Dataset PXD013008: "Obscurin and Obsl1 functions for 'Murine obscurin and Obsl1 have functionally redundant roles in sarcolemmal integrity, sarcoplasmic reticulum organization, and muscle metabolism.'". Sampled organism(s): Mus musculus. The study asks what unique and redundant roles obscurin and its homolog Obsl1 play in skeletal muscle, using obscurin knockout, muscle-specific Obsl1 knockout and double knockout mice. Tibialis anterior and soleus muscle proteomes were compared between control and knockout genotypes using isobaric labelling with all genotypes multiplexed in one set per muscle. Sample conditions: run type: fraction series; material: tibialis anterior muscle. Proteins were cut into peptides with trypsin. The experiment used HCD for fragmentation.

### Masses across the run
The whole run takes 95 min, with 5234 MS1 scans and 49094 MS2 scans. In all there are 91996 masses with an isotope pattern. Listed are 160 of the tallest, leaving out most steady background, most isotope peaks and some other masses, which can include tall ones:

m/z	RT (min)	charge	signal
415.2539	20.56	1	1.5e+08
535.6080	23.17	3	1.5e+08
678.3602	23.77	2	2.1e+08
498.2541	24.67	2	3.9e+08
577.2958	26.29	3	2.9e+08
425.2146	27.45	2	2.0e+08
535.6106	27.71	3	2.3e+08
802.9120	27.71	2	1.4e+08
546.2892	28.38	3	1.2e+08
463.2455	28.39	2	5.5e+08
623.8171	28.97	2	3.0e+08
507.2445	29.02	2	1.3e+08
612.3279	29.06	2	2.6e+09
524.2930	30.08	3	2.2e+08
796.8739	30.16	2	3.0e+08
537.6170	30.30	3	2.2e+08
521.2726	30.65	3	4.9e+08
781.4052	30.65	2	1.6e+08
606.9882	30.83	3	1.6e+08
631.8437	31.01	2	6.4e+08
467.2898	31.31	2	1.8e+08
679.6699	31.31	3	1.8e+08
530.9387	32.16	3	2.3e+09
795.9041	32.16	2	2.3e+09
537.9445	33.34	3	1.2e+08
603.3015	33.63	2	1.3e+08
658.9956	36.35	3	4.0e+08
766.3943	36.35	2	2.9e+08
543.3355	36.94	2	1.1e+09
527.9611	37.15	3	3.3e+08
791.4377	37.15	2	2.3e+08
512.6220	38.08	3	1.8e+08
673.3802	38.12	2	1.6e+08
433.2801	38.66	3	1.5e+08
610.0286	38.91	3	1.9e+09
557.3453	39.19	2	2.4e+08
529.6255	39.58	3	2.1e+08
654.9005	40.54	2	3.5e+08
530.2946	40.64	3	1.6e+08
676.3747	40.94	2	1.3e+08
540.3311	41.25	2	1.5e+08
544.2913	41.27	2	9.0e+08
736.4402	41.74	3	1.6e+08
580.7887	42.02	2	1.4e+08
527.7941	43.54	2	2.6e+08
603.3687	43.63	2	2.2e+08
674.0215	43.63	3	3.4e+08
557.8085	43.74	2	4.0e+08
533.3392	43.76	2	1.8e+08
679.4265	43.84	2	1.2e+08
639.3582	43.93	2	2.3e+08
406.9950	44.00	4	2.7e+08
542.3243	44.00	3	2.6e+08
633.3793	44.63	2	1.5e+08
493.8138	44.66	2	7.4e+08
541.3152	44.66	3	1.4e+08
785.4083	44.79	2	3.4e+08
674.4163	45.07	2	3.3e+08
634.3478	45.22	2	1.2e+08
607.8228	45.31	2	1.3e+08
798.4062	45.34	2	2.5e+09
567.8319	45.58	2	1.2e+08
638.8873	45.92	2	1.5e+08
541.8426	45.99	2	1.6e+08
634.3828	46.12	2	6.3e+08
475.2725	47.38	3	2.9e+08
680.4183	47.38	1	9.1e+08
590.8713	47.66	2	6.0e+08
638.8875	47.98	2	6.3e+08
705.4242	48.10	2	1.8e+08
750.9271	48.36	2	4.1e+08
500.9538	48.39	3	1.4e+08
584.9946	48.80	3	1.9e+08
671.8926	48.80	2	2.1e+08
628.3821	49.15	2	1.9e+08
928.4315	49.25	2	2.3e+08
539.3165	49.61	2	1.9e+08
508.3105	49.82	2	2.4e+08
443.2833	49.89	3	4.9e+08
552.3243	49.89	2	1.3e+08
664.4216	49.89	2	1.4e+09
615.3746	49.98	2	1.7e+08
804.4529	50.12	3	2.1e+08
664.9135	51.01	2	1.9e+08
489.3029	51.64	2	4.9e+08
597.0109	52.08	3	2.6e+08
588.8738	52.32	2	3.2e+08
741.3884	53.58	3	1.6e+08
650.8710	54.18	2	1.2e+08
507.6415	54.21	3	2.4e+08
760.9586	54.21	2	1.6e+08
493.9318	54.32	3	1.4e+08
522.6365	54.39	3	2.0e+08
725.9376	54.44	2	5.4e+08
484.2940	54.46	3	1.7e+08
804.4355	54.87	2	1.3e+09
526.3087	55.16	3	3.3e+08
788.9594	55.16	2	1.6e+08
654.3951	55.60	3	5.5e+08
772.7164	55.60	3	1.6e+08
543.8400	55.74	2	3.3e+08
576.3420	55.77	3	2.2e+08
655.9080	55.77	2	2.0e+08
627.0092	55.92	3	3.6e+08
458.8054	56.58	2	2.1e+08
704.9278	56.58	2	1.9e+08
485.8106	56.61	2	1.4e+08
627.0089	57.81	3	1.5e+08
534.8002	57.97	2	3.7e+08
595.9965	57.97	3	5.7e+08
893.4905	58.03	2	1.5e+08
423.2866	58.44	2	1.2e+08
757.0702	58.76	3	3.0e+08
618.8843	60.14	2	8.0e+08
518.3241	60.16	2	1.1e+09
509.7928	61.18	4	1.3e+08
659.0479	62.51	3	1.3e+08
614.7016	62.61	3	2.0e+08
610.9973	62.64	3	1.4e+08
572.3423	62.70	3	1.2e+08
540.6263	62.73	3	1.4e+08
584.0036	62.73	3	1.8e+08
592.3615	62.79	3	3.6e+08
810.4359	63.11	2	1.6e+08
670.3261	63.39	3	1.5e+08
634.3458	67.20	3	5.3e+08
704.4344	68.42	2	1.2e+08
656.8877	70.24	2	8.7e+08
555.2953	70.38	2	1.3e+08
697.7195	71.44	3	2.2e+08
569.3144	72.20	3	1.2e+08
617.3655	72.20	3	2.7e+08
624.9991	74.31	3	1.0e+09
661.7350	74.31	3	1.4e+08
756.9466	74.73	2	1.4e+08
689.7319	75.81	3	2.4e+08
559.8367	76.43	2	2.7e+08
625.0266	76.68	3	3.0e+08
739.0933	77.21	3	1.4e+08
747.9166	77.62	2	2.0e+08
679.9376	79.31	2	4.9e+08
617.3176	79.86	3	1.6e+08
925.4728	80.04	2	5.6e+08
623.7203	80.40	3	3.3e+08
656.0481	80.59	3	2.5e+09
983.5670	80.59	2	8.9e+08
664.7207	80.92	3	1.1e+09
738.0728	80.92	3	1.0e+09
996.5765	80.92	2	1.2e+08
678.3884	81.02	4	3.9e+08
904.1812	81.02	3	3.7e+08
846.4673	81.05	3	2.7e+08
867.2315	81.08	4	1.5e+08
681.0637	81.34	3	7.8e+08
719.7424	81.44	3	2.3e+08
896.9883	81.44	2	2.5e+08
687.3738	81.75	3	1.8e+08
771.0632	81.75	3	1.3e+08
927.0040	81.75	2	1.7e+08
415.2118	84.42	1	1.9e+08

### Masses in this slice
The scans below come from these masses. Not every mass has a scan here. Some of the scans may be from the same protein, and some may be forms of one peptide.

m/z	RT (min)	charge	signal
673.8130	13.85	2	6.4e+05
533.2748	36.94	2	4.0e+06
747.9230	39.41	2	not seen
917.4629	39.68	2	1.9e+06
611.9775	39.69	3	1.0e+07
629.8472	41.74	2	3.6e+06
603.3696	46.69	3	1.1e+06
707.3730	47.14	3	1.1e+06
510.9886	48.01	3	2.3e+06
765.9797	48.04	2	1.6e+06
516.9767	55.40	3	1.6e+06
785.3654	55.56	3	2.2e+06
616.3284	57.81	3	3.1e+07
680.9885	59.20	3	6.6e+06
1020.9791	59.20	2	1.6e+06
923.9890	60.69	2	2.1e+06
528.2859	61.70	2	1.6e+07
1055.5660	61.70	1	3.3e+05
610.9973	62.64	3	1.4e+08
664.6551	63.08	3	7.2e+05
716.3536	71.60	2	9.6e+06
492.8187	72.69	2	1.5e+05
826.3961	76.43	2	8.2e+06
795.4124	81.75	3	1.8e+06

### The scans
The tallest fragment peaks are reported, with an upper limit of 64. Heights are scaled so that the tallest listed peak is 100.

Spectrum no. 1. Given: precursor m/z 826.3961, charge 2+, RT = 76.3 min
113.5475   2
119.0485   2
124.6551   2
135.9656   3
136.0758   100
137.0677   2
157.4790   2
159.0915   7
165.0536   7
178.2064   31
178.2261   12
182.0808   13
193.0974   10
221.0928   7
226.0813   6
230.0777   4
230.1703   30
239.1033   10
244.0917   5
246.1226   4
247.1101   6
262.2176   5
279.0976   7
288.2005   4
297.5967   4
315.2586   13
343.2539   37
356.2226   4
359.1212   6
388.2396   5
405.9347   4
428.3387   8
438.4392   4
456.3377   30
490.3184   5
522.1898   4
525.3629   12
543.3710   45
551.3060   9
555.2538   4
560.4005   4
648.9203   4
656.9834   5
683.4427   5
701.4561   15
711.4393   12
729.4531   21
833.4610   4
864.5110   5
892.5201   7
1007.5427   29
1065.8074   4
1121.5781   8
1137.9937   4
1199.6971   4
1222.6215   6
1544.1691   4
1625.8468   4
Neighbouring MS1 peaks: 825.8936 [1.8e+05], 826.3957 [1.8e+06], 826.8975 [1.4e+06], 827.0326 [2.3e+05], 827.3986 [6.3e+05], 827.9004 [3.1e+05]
Ions assigned: [(136.08, "immonium Y"), (159.09, "immonium W"), (182.08, "y1"), (221.09, "y2-H2O"), (226.08, "internal NE-H2O"), (230.08, "internal DN"), (230.17, "intact tag"), (239.10, "y2"), (244.09, "internal NE"), (279.10, "internal YD"), (315.26, "a1"), (343.25, "b1"), (359.12, "internal DNE"), (428.34, "a2"), (456.34, "b2"), (525.36, "b3-H2O"), (543.37, "b3"), (701.46, "a4"), (711.44, "b4-H2O"), (729.45, "b4"), (892.52, "b5"), (1007.54, "b6"), (1121.58, "b7")]
Putative IDs:
1. (+229.16)-LISWYDNEYGY (confident, 99%)
From: Glyceraldehyde-3-phosphate dehydrogenase (Gapdh, P16858)

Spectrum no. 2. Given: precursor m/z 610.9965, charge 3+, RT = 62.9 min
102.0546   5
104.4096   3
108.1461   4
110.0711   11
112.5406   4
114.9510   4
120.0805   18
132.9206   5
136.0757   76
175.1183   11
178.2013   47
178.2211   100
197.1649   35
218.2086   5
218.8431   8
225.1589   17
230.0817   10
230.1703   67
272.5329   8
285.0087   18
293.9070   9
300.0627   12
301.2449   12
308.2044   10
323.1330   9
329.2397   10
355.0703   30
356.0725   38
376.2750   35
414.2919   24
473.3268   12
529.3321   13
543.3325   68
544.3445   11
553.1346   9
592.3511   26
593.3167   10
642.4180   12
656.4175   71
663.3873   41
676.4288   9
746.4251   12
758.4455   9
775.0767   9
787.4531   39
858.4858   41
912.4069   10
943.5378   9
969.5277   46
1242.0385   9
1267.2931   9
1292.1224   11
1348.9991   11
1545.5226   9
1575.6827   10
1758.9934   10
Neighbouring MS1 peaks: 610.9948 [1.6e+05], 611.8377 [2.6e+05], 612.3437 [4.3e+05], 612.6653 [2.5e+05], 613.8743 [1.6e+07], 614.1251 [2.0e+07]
Ions assigned: [(102.05, "immonium E"), (136.08, "immonium Y"), (230.17, "intact tag"), (301.24, "a1"), (329.24, "b1"), (543.33, "b3"), (592.35, "y3"), (656.42, "b4"), (663.39, "y4"), (746.43, "y5-CH4SO"), (787.45, "b5"), (858.49, "b6")]
Putative IDs:
1. (+229.16)-VVDLMAYM(+15.99)ASK(+229.16)E (confident, 99%)
From: Glyceraldehyde-3-phosphate dehydrogenase (Gapdh, P16858)

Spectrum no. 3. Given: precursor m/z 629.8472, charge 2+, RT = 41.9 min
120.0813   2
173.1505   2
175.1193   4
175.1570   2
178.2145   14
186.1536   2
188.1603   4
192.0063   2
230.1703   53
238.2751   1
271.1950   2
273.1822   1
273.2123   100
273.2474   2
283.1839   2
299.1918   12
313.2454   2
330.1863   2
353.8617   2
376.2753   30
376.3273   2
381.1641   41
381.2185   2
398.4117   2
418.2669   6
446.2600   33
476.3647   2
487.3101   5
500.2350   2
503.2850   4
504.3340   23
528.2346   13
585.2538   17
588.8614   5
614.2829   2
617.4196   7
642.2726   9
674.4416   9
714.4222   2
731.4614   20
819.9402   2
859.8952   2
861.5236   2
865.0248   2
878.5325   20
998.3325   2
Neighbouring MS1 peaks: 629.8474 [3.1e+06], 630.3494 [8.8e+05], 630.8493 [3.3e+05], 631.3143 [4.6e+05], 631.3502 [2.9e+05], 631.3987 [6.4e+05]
Ions assigned: [(120.08, "immonium F"), (230.17, "intact tag"), (376.28, "y1"), (381.16, "b1"), (487.31, "y2-NH3"), (500.24, "a2"), (504.33, "y2"), (528.23, "b2"), (585.25, "b3"), (614.28, "a4"), (617.42, "y3"), (642.27, "b4"), (674.44, "y4"), (731.46, "y5"), (878.53, "y6")]
Putative IDs:
1. (+229.16)-C(+47.98)FGGLQK(+229.16) (probable, 90%)
From: S-formylglutathione hydrolase (Esd, Q9R0P3)

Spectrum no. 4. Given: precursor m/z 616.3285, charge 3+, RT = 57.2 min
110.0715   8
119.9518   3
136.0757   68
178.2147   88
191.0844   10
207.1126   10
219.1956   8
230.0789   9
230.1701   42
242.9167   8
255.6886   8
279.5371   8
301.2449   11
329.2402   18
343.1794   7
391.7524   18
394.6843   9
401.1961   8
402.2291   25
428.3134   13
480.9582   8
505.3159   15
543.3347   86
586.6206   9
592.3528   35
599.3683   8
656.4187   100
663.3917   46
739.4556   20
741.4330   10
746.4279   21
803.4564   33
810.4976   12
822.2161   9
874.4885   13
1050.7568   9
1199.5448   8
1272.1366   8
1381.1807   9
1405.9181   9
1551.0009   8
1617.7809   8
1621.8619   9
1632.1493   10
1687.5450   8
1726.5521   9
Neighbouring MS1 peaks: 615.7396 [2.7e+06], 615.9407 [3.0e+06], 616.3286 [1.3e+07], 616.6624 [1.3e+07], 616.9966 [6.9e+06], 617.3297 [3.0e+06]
Compared with scan 2, this peptide measures about 16.00 Da heavier. The peaks in common include that scan's b1, b3, b4, y3 and y4. Moved by the same mass: that scan's b5 to 803.46, b6 to 874.49.
Ions assigned: [(136.08, "immonium Y"), (230.17, "intact tag"), (301.24, "a1"), (329.24, "b1"), (428.31, "b2"), (505.32, "y2"), (543.33, "b3"), (592.35, "y3"), (656.42, "b4"), (663.39, "y4"), (739.46, "b5-CH4SO"), (746.43, "y5-CH4SO"), (803.46, "b5"), (810.50, "b6-CH4SO"), (874.49, "b6")]
Putative IDs:
1. (+229.16)-VVDLM(+15.99)AYM(+15.99)ASK(+229.16)E (confident, 99%)
From: Glyceraldehyde-3-phosphate dehydrogenase (Gapdh, P16858)

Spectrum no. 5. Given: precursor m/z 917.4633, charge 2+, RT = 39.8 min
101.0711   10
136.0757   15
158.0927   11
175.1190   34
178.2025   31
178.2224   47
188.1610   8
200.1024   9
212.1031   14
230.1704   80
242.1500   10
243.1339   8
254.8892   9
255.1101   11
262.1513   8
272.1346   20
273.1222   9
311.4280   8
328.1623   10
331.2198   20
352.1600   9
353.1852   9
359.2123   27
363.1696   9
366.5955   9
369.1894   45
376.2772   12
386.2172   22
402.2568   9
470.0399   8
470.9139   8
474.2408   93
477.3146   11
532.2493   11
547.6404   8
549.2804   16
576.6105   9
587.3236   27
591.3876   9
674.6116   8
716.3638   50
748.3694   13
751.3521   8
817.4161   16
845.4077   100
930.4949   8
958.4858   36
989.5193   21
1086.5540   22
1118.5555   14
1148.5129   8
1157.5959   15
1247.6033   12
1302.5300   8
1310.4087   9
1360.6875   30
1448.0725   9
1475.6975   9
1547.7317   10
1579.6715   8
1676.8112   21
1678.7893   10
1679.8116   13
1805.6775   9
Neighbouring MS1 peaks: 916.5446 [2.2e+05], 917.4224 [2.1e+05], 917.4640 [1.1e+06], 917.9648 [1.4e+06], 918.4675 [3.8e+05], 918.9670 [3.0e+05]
Ions assigned: [(101.07, "immonium Q"), (136.08, "immonium Y"), (158.09, "y1-NH3"), (175.12, "y1"), (200.10, "internal QA"), (212.10, "internal PN"), (230.17, "intact tag"), (242.15, "internal LQ"), (243.13, "internal LE"), (272.13, "y2-NH3"), (328.16, "internal QAQ"), (331.22, "a1"), (359.21, "b1"), (363.17, "internal AQY"), (369.19, "y3-NH3"), (386.22, "y3"), (474.24, "b2"), (532.25, "y4-NH3"), (549.28, "y4"), (587.32, "b3"), (716.36, "b4"), (748.37, "y6"), (817.42, "a5"), (845.41, "b5"), (930.49, "a6"), (958.49, "b6"), (989.52, "y8"), (1086.55, "b7"), (1118.56, "y9"), (1157.60, "b8"), (1247.60, "y10"), (1360.69, "y11"), (1475.70, "y12")]
Putative IDs:
1. (+229.16)-EDLEELQAQYPNR (confident, 99%)
From: NADH-cytochrome b5 reductase 1 (Cyb5r1, Q9DB73)

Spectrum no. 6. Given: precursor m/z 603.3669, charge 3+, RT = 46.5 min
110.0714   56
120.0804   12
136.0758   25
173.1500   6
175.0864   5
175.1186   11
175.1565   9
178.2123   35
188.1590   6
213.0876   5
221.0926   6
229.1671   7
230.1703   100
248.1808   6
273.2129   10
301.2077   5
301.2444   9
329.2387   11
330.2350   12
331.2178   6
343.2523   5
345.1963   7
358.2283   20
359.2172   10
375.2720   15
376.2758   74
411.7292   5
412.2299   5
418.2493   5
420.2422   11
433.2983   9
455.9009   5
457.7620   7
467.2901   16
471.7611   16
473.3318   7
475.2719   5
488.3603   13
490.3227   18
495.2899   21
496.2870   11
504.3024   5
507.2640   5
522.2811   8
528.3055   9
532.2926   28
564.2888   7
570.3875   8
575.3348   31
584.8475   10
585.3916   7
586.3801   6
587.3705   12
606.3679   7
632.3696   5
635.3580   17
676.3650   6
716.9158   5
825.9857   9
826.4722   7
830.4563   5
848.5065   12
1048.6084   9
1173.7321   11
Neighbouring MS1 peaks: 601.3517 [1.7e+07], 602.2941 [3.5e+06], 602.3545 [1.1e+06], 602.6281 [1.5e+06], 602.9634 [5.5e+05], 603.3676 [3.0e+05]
Ions assigned: [(136.08, "immonium Y"), (230.17, "intact tag"), (331.22, "a1"), (359.22, "b1"), (376.28, "y1"), (473.33, "y2"), (490.32, "y7^2"), (522.28, "b2"), (570.39, "y3"), (587.37, "y9^2"), (635.36, "b3"), (716.92, "b11^2"), (1173.73, "y9")]
Putative IDs:
1. (+229.16)-EYLPPVGPRPPK(+229.16) (confident, 99%)
From: Ubiquitin carboxyl-terminal hydrolase 9X (Usp9x, P70398) (or a close relative)

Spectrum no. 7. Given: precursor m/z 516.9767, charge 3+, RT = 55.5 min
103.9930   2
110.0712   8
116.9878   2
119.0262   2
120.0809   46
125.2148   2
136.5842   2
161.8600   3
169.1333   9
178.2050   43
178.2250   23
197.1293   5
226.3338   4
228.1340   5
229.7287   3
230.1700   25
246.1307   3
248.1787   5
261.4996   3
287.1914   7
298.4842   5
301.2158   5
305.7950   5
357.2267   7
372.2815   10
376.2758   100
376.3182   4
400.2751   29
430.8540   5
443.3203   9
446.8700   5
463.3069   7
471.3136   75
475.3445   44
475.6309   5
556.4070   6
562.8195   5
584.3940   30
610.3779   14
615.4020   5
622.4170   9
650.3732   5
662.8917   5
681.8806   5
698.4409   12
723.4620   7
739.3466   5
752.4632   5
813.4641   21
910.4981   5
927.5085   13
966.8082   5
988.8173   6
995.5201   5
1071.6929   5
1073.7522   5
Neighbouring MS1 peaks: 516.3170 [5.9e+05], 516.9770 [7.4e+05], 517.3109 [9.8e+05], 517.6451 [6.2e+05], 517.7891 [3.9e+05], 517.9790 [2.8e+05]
Ions assigned: [(120.08, "immonium F"), (228.13, "internal LN"), (230.17, "intact tag"), (287.19, "b1"), (372.28, "a2"), (376.28, "y1"), (400.28, "b2"), (443.32, "a3"), (471.31, "b3"), (475.34, "y2"), (584.39, "b4"), (622.42, "y3"), (698.44, "b5"), (813.46, "b6"), (927.51, "b7")]
Putative IDs:
1. (+229.16)-GIALNDNFVK(+229.16) (confident, 99%)
From: Glyceraldehyde-3-phosphate dehydrogenase (Gapdh, P16858) (or a close relative)

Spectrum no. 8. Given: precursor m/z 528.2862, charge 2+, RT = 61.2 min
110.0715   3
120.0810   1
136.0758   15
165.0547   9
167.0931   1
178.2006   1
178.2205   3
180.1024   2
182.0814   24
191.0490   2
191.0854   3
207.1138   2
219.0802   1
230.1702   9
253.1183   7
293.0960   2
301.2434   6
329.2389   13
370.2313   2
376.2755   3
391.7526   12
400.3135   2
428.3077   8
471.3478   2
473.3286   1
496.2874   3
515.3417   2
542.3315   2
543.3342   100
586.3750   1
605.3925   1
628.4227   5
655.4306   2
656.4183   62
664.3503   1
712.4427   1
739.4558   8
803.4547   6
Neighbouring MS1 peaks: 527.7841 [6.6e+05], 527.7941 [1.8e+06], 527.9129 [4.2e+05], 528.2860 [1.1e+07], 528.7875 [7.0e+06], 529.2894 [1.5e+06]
Against scan 2, this peptide measures about 775.41 Da lighter. Shared peaks include scan 2's b1, b3 and b4.
Ions assigned: [(136.08, "immonium Y"), (182.08, "y1"), (191.09, "internal M(+15.99)A-CO"), (219.08, "internal M(+15.99)A"), (230.17, "intact tag"), (253.12, "y2"), (301.24, "a1"), (329.24, "b1"), (400.31, "a2"), (428.31, "b2"), (496.29, "precursor-CH4SO^2"), (515.34, "a3"), (543.33, "b3"), (628.42, "a4"), (656.42, "b4"), (739.46, "b5-CH4SO"), (803.45, "b5")]
Putative IDs:
1. (+229.16)-VVDLM(+15.99)AY (confident, 99%)
From: Glyceraldehyde-3-phosphate dehydrogenase (Gapdh, P16858)

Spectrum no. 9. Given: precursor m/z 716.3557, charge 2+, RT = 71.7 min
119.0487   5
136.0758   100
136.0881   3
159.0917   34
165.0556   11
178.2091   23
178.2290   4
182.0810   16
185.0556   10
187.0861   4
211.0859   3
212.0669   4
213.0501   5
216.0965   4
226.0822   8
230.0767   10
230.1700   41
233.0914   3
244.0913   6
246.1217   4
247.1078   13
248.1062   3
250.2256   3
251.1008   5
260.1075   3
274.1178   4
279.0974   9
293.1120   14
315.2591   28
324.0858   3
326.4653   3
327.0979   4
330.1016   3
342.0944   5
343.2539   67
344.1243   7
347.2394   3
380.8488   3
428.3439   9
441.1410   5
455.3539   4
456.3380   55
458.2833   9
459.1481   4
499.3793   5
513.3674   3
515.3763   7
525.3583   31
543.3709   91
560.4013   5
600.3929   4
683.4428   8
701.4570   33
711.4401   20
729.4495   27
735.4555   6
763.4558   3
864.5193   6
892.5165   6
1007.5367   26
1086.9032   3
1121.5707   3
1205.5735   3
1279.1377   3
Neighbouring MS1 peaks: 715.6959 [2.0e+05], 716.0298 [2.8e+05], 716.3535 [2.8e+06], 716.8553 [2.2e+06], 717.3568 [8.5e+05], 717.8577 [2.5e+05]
Compared with scan 1, the neutral mass is about 220.08 Da lighter. Recurring here: scan 1's b1, b2, b3, b4, b5, b6 and y1.
Ions assigned: [(136.08, "immonium Y"), (159.09, "immonium W"), (182.08, "y1"), (216.10, "internal NE-CO"), (226.08, "internal NE-H2O"), (230.08, "internal DN"), (230.17, "intact tag"), (244.09, "internal NE"), (246.12, "internal SW-CO"), (251.10, "internal YD-CO"), (274.12, "internal SW"), (279.10, "internal YD"), (293.11, "y2-H2O"), (315.26, "a1"), (343.25, "b1"), (428.34, "a2"), (456.34, "b2"), (515.38, "a3"), (525.36, "b3-H2O"), (543.37, "b3"), (701.46, "a4"), (711.44, "b4-H2O"), (729.45, "b4"), (864.52, "a5"), (892.52, "b5"), (1007.54, "b6")]
Putative IDs:
1. (+229.16)-LISWYDNEY (confident, 99%)
From: Glyceraldehyde-3-phosphate dehydrogenase (Gapdh, P16858)

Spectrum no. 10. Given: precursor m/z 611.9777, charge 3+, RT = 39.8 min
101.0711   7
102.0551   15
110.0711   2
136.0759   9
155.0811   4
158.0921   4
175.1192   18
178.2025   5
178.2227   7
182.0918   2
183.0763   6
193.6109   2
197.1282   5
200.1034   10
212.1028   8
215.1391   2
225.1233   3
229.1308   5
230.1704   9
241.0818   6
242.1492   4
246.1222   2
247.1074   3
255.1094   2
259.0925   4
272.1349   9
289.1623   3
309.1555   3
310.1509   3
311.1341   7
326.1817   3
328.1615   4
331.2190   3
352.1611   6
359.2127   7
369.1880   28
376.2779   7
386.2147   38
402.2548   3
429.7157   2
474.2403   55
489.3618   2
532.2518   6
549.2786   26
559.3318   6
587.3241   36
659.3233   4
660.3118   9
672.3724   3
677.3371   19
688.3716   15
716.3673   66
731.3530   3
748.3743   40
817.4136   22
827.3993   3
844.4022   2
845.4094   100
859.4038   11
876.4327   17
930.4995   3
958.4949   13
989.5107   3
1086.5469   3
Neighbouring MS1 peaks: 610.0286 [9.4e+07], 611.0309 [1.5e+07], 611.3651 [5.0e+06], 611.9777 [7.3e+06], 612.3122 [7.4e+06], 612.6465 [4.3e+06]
The same neutral mass as scan 5, at another charge and at about the same time. The peaks in common include scan 5's b5, b6, b7, y1, y3, y4, y6 and y8.
Ions assigned: [(101.07, "immonium Q"), (102.06, "immonium E"), (136.08, "immonium Y"), (158.09, "y1-NH3"), (175.12, "y1"), (193.61, "y3^2"), (200.10, "internal QA"), (212.10, "internal PN"), (230.17, "intact tag"), (241.08, "internal EE-H2O"), (242.15, "internal LQ"), (259.09, "internal EE"), (272.13, "y2-NH3"), (289.16, "y2"), (328.16, "internal QAQ"), (331.22, "a1"), (359.21, "b1"), (369.19, "y3-NH3"), (386.21, "y3"), (474.24, "b2"), (532.25, "y4-NH3"), (549.28, "y4"), (559.33, "a3"), (587.32, "b3"), (660.31, "y5-NH3"), (677.34, "y5"), (688.37, "a4"), (716.37, "b4"), (731.35, "y6-NH3"), (748.37, "y6"), (817.41, "a5"), (827.40, "b5-H2O"), (845.41, "b5"), (859.40, "y7-NH3"), (876.43, "y7"), (930.50, "a6"), (958.49, "b6"), (989.51, "y8"), (1086.55, "b7")]
Putative IDs:
1. (+229.16)-EDLEELQAQYPNR (confident, 99%)
From: NADH-cytochrome b5 reductase 1 (Cyb5r1, Q9DB73)

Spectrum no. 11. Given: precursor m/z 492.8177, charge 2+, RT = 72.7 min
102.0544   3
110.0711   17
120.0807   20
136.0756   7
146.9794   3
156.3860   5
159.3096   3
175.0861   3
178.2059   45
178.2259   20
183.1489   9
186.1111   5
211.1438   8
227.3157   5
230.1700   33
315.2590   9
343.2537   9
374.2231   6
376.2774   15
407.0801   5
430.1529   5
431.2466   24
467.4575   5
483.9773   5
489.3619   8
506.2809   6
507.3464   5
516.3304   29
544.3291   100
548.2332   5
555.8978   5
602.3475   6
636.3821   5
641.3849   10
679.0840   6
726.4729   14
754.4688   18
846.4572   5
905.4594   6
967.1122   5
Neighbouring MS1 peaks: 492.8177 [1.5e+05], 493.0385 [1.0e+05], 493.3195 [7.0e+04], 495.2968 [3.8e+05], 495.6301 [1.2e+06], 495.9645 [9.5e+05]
Ions assigned: [(230.17, "intact tag"), (374.22, "b2"), (431.25, "b3"), (544.33, "b4"), (641.38, "b5"), (726.47, "a6"), (754.47, "b6")]
Putative IDs:
1. (+229.16)-SGGLPLVL (probable, 95%)
From: Ubiquitin carboxyl-terminal hydrolase 9X (Usp9x, P70398) (or a close relative)

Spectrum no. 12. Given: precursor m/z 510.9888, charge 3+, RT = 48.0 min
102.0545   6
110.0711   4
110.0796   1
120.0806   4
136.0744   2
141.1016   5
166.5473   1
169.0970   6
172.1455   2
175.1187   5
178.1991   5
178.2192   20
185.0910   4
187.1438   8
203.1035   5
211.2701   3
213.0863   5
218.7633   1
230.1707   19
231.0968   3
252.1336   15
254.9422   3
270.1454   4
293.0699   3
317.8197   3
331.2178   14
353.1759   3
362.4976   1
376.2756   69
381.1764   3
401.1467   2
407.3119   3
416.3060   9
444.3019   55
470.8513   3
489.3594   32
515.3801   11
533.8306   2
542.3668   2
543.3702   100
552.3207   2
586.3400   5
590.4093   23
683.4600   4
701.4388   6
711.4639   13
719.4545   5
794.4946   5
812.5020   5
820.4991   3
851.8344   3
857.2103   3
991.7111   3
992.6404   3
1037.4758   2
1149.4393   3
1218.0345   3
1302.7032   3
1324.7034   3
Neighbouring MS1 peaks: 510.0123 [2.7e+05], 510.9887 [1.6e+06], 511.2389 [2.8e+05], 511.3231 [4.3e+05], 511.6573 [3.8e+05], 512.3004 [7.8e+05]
Ions assigned: [(102.05, "immonium E"), (141.10, "internal PA-CO"), (169.10, "internal PA"), (203.10, "internal TE-CO"), (213.09, "internal TE-H2O"), (230.17, "intact tag"), (231.10, "internal TE"), (252.13, "internal PAT-H2O"), (270.15, "internal PAT"), (331.22, "b1"), (376.28, "y1"), (416.31, "a2"), (444.30, "b2"), (489.36, "y2"), (515.38, "a3"), (543.37, "b3"), (590.41, "y3"), (701.44, "y4-H2O"), (711.46, "b5"), (719.45, "y4"), (794.49, "b6-H2O"), (812.50, "b6"), (820.50, "y5")]
Putative IDs:
1. (+229.16)-TLVPATETIK(+229.16) (confident, 99%)
From: Prosaposin (Psap, Q61207)

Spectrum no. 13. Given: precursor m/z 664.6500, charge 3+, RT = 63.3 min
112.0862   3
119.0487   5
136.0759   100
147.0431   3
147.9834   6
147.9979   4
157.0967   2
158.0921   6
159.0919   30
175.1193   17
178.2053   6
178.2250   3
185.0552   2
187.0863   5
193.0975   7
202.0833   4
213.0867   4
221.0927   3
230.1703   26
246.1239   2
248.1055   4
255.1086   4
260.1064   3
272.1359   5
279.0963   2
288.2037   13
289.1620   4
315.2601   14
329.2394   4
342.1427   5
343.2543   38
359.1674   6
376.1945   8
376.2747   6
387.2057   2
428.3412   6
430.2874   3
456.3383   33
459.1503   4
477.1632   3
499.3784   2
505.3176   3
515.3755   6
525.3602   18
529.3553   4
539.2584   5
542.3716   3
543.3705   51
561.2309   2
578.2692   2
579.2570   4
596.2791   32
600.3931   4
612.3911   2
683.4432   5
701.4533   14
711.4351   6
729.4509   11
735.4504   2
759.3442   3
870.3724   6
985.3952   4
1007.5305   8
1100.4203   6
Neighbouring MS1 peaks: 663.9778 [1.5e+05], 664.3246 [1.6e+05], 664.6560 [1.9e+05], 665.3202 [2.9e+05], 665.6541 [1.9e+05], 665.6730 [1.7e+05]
Relative to scan 1, the neutral mass is about 340.15 Da heavier. Shared peaks include that scan's b1, b2, b3 and b4.
Ions assigned: [(112.09, "immonium R-NH3"), (136.08, "immonium Y"), (158.09, "y1-NH3"), (159.09, "immonium W"), (175.12, "y1"), (193.10, "internal YG-CO"), (202.08, "internal SN"), (221.09, "internal YG"), (230.17, "intact tag"), (272.14, "y2-NH3"), (279.10, "internal YD"), (289.16, "y2"), (315.26, "a1"), (343.25, "b1"), (359.17, "y3-NH3"), (376.19, "y3"), (387.21, "internal ISW"), (428.34, "a2"), (456.34, "b2"), (515.38, "a3"), (525.36, "b3-H2O"), (539.26, "y4"), (543.37, "b3"), (578.27, "y5-H2O"), (579.26, "y5-NH3"), (596.28, "y5"), (701.45, "a4"), (711.44, "b4-H2O"), (729.45, "b4"), (759.34, "y6"), (870.37, "y7-H2O"), (985.40, "y8"), (1100.42, "y9")]
Putative IDs:
1. (+229.16)-LISWYDN(-17.03)EYGYSNR (likely, 75%)
From: Glyceraldehyde-3-phosphate dehydrogenase (Gapdh, P16858), if the peptide is right

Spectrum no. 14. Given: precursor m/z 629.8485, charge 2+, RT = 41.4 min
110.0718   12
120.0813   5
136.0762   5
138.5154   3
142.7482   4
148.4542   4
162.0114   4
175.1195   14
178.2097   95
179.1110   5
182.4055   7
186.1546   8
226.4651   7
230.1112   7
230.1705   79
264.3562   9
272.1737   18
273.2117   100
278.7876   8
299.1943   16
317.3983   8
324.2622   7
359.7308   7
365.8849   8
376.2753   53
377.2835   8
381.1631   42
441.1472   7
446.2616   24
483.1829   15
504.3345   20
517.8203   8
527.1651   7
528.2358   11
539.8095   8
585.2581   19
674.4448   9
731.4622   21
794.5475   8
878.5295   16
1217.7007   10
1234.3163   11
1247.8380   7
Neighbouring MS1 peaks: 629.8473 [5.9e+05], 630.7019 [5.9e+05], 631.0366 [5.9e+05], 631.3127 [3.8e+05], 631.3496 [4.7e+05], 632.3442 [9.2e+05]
Same precursor as scan 3 and at about the same time. The peaks in common include scan 3's b1, b2, b3, y1, y2, y4, y5 and y6.
Ions assigned: [(120.08, "immonium F"), (230.17, "intact tag"), (376.28, "y1"), (381.16, "b1"), (504.33, "y2"), (528.24, "b2"), (585.26, "b3"), (674.44, "y4"), (731.46, "y5"), (878.53, "y6")]
Putative IDs:
1. (+229.16)-C(+47.98)FGGLQK(+229.16) (probable, 90%)
From: S-formylglutathione hydrolase (Esd, Q9R0P3)

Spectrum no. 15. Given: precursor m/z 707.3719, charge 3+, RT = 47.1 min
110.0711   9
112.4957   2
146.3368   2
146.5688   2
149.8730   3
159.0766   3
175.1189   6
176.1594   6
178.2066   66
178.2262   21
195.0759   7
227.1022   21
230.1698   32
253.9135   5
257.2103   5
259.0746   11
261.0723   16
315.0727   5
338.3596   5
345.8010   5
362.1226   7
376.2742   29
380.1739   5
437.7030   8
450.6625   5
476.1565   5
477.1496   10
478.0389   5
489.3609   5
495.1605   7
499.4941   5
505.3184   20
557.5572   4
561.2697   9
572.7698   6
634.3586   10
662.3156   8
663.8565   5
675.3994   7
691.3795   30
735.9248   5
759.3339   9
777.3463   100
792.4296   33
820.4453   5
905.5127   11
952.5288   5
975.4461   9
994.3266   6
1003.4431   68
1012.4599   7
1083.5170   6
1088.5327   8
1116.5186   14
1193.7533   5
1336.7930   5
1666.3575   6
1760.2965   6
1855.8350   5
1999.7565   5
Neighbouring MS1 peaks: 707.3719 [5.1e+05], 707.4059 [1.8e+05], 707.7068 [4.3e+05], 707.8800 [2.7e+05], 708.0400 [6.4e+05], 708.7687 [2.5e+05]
Ions assigned: [(159.08, "internal TG"), (227.10, "internal PE"), (230.17, "intact tag"), (376.27, "y1"), (505.32, "y2"), (561.27, "b3"), (634.36, "y3"), (662.32, "b4"), (691.38, "y4"), (759.33, "b5-H2O"), (777.35, "b5"), (792.43, "y5"), (905.51, "y6"), (975.45, "a7"), (1003.44, "b7"), (1088.53, "a8"), (1116.52, "b8")]
Putative IDs:
1. (+229.16)-DSETDPELVITGEEK(+229.16) (confident, 99%)
From: Transport and Golgi organization protein 1 homolog (Mia3, Q8BI84)

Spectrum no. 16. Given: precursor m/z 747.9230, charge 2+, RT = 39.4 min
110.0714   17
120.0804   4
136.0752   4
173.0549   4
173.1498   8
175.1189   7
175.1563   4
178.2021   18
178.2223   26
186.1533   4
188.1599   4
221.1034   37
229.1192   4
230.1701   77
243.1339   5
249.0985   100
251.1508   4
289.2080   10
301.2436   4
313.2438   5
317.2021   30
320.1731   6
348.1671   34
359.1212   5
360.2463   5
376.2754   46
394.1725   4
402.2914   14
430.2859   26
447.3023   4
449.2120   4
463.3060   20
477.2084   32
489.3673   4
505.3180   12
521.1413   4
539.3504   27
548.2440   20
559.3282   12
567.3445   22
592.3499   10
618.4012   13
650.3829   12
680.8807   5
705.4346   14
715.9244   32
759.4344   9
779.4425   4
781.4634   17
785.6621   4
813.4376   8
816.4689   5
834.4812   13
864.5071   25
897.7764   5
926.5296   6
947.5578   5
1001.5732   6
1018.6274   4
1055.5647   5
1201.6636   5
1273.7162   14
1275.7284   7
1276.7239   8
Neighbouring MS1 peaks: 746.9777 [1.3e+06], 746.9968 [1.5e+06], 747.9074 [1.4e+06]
Ions assigned: [(110.07, "immonium H"), (136.08, "immonium Y"), (230.17, "intact tag"), (289.21, "a1"), (317.20, "b1"), (376.28, "y1"), (402.29, "a2"), (430.29, "b2"), (505.32, "y2"), (539.35, "a3"), (567.34, "b3"), (618.40, "y3"), (650.38, "b4-CH4SO"), (715.92, "precursor-CH4SO^2"), (781.46, "y4"), (864.51, "y5-CH4SO"), (926.53, "b6-CH4SO"), (1055.56, "b7-CH4SO")]
Putative IDs:
1. (+229.16)-SLHM(+15.99)YLEK(+229.16) (confident, 99%)
From: Enoyl-CoA delta isomerase 1, mitochondrial (Eci1, P42125)

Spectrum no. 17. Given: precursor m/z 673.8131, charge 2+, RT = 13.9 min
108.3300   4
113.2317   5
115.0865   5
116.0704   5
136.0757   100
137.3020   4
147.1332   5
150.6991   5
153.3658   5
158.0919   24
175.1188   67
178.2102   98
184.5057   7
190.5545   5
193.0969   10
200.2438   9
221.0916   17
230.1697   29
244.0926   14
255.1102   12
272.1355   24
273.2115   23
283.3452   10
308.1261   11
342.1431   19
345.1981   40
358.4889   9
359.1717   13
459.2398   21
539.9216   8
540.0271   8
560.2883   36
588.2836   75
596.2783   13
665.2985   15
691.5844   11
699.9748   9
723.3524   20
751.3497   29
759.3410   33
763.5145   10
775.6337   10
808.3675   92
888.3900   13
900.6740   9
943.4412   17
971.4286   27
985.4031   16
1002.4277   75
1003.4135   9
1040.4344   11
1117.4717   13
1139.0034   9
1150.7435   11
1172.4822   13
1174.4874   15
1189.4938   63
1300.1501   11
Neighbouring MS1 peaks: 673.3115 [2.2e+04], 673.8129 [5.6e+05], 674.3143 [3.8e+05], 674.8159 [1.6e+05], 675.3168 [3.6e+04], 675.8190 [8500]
Ions assigned: [(136.08, "immonium Y"), (158.09, "y1-NH3"), (175.12, "y1"), (193.10, "internal YG-CO"), (221.09, "internal YG"), (230.17, "intact tag"), (244.09, "internal NE"), (272.14, "y2-NH3"), (308.13, "internal GYS"), (345.20, "b1"), (359.17, "y3-NH3"), (459.24, "b2"), (560.29, "a3"), (588.28, "b3"), (596.28, "y5"), (665.30, "precursor-NH3^2"), (723.35, "a4"), (751.35, "b4"), (759.34, "y6"), (808.37, "b5"), (888.39, "y7"), (943.44, "a6"), (971.43, "b6"), (985.40, "y8-NH3"), (1002.43, "y8")]
Putative IDs:
1. (+229.16)-DNEYGYSNR (confident, 99%)
From: Glyceraldehyde-3-phosphate dehydrogenase (Gapdh, P16858) (or a close relative)

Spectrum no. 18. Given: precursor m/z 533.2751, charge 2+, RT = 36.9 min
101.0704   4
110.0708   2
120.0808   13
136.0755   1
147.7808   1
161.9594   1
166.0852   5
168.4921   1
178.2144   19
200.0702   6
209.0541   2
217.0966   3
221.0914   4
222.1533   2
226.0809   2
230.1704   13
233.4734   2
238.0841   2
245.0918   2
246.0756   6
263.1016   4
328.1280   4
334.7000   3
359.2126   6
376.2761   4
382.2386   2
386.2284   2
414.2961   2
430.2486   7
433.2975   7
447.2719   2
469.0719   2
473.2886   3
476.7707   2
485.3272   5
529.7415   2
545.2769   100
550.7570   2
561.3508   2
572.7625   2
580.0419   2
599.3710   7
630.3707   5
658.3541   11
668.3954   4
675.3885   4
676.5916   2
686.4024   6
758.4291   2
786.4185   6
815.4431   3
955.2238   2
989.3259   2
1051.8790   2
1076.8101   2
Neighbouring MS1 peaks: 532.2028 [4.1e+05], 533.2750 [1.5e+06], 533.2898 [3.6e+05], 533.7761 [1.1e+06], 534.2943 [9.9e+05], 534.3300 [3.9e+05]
Ions assigned: [(101.07, "immonium Q"), (120.08, "immonium F"), (166.09, "y1"), (230.17, "intact tag"), (263.10, "y2-NH3"), (359.21, "b1"), (430.25, "b2"), (545.28, "b3"), (658.35, "b4"), (786.42, "b5")]
Putative IDs:
1. (+229.16)-EADIQNF (confident, 98%)
From: Enoyl-CoA delta isomerase 1, mitochondrial (Eci1, P42125)

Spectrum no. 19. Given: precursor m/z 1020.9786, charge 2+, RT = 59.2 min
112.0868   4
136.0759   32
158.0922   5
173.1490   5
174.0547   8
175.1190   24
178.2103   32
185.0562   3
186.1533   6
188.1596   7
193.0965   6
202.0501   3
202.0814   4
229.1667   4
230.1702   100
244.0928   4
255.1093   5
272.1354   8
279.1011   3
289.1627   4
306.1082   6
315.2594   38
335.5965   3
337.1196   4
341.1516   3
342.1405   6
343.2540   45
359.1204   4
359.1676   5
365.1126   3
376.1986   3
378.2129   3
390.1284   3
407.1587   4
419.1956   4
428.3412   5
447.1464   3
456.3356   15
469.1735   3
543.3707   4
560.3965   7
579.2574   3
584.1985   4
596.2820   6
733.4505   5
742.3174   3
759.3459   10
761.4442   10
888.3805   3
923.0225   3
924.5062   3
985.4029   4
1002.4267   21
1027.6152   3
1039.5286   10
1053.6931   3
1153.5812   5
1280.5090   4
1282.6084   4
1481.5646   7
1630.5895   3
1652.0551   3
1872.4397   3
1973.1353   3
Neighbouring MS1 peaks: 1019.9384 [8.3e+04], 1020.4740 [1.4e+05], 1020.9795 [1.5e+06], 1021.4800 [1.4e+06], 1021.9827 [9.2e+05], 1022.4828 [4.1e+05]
Compared with scan 1, the neutral mass is about 389.16 Da heavier. The peaks in common include scan 1's b1, b2 and b3.
Ions assigned: [(112.09, "immonium R-NH3"), (136.08, "immonium Y"), (158.09, "y1-NH3"), (175.12, "y1"), (202.08, "internal SN"), (230.17, "intact tag"), (244.09, "internal NE"), (272.14, "y2-NH3"), (289.16, "y2"), (306.11, "internal SW(+31.99)"), (315.26, "a1"), (343.25, "b1"), (359.12, "internal DNE"), (359.17, "y3-NH3"), (376.20, "y3"), (407.16, "internal NEY"), (419.20, "internal ISW(+31.99)"), (428.34, "a2"), (456.34, "b2"), (469.17, "internal SW(+31.99)Y"), (543.37, "b3"), (579.26, "y5-NH3"), (584.20, "internal SW(+31.99)YD"), (596.28, "y5"), (742.32, "y6-NH3"), (759.35, "y6"), (761.44, "b4"), (888.38, "y7"), (924.51, "b5"), (985.40, "y8-NH3"), (1002.43, "y8"), (1039.53, "b6"), (1153.58, "b7"), (1280.51, "y10"), (1282.61, "b8"), (1481.56, "y11-NH3")]
Putative IDs:
1. (+229.16)-LISW(+31.99)YDNEYGYSNR (probable, 90%)
From: Glyceraldehyde-3-phosphate dehydrogenase (Gapdh, P16858)

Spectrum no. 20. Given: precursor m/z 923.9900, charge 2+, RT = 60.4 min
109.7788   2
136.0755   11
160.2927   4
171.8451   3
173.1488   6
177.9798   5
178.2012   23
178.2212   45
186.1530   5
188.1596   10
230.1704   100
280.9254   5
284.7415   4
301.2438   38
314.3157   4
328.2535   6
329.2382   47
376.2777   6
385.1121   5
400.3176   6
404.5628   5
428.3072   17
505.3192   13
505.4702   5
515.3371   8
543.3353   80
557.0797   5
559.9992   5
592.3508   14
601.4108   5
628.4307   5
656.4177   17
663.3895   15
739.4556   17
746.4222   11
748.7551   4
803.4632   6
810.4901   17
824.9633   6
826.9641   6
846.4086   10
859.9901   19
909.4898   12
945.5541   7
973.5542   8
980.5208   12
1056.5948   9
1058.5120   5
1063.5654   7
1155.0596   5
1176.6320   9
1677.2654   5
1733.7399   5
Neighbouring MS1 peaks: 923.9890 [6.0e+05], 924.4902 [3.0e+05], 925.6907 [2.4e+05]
Same neutral mass as scan 4, at another charge, but 3 min later. Shared peaks include scan 4's b1, b2, b3, b4, y2, y3 and y4.
Ions assigned: [(136.08, "immonium Y"), (230.17, "intact tag"), (301.24, "a1"), (329.24, "b1"), (400.32, "a2"), (428.31, "b2"), (505.32, "y2"), (515.34, "a3"), (543.34, "b3"), (592.35, "y3"), (656.42, "b4"), (663.39, "y4"), (739.46, "b5-CH4SO"), (746.42, "y5-CH4SO"), (810.49, "b6-CH4SO"), (909.49, "y6-CH4SO"), (973.55, "b7-CH4SO"), (980.52, "y7-CH4SO")]
Putative IDs:
1. (+229.16)-VVDLM(+15.99)AYM(+15.99)ASK(+229.16)E (confident, 99%)
From: Glyceraldehyde-3-phosphate dehydrogenase (Gapdh, P16858)

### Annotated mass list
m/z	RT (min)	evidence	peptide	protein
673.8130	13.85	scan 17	(+229.16)-DNEYGYSNR	Gapdh (or a close relative)
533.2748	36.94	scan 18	(+229.16)-EADIQNF	Eci1
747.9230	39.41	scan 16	(+229.16)-SLHM(+15.99)YLEK(+229.16)	Eci1
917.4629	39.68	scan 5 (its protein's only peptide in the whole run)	(+229.16)-EDLEELQAQYPNR	Cyb5r1 (rests on one peptide)
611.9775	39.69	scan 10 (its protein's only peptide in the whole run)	(+229.16)-EDLEELQAQYPNR	Cyb5r1 (rests on one peptide)
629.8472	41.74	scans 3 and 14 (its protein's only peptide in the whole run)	(+229.16)-C(+47.98)FGGLQK(+229.16)	Esd (rests on one peptide)
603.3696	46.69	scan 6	(+229.16)-EYLPPVGPRPPK(+229.16)	Usp9x (or a close relative)
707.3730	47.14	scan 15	(+229.16)-DSETDPELVITGEEK(+229.16)	Mia3
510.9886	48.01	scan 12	(+229.16)-TLVPATETIK(+229.16)	Psap
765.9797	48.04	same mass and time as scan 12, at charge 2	(+229.16)-TLVPATETIK(+229.16)	Psap
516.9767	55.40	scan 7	(+229.16)-GIALNDNFVK(+229.16)	Gapdh (or a close relative)
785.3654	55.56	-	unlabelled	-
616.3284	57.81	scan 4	(+229.16)-VVDLM(+15.99)AYM(+15.99)ASK(+229.16)E	Gapdh
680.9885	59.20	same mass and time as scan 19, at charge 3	(+229.16)-LISW(+31.99)YDNEYGYSNR	Gapdh
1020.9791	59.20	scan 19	(+229.16)-LISW(+31.99)YDNEYGYSNR	Gapdh
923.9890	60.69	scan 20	(+229.16)-VVDLM(+15.99)AYM(+15.99)ASK(+229.16)E	Gapdh
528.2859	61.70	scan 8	(+229.16)-VVDLM(+15.99)AY	Gapdh
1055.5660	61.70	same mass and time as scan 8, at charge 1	(+229.16)-VVDLM(+15.99)AY	Gapdh
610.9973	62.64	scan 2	(+229.16)-VVDLMAYM(+15.99)ASK(+229.16)E	Gapdh
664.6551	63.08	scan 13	(+229.16)-LISWYDN(-17.03)EYGYSNR (uncertain)	Gapdh, if the peptide is right
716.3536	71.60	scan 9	(+229.16)-LISWYDNEY	Gapdh
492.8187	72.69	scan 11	(+229.16)-SGGLPLVL	Usp9x (or a close relative)
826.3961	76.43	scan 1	(+229.16)-LISWYDNEYGY	Gapdh
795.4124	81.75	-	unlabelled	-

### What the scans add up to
- Scans 1, 2, 4, 7, 8, 9, 17, 19 and 20: 7 peptides of Glyceraldehyde-3-phosphate dehydrogenase (Gapdh, P16858). These scans cover residues 298-333 of its 333 residues. 2 of the peptides could also come from a close relative. Scan 13 may belong here too.
- Scans 6 and 11: 2 peptides of Ubiquitin carboxyl-terminal hydrolase 9X (Usp9x, P70398). These scans cover residues 1120-1127 and 1543-1554 of its 2559 residues. Each could also come from a close relative.
- Scans 16 and 18: 2 peptides of Enoyl-CoA delta isomerase 1, mitochondrial (Eci1, P42125). These scans cover residues 258-264 and 276-283 of its 289 residues.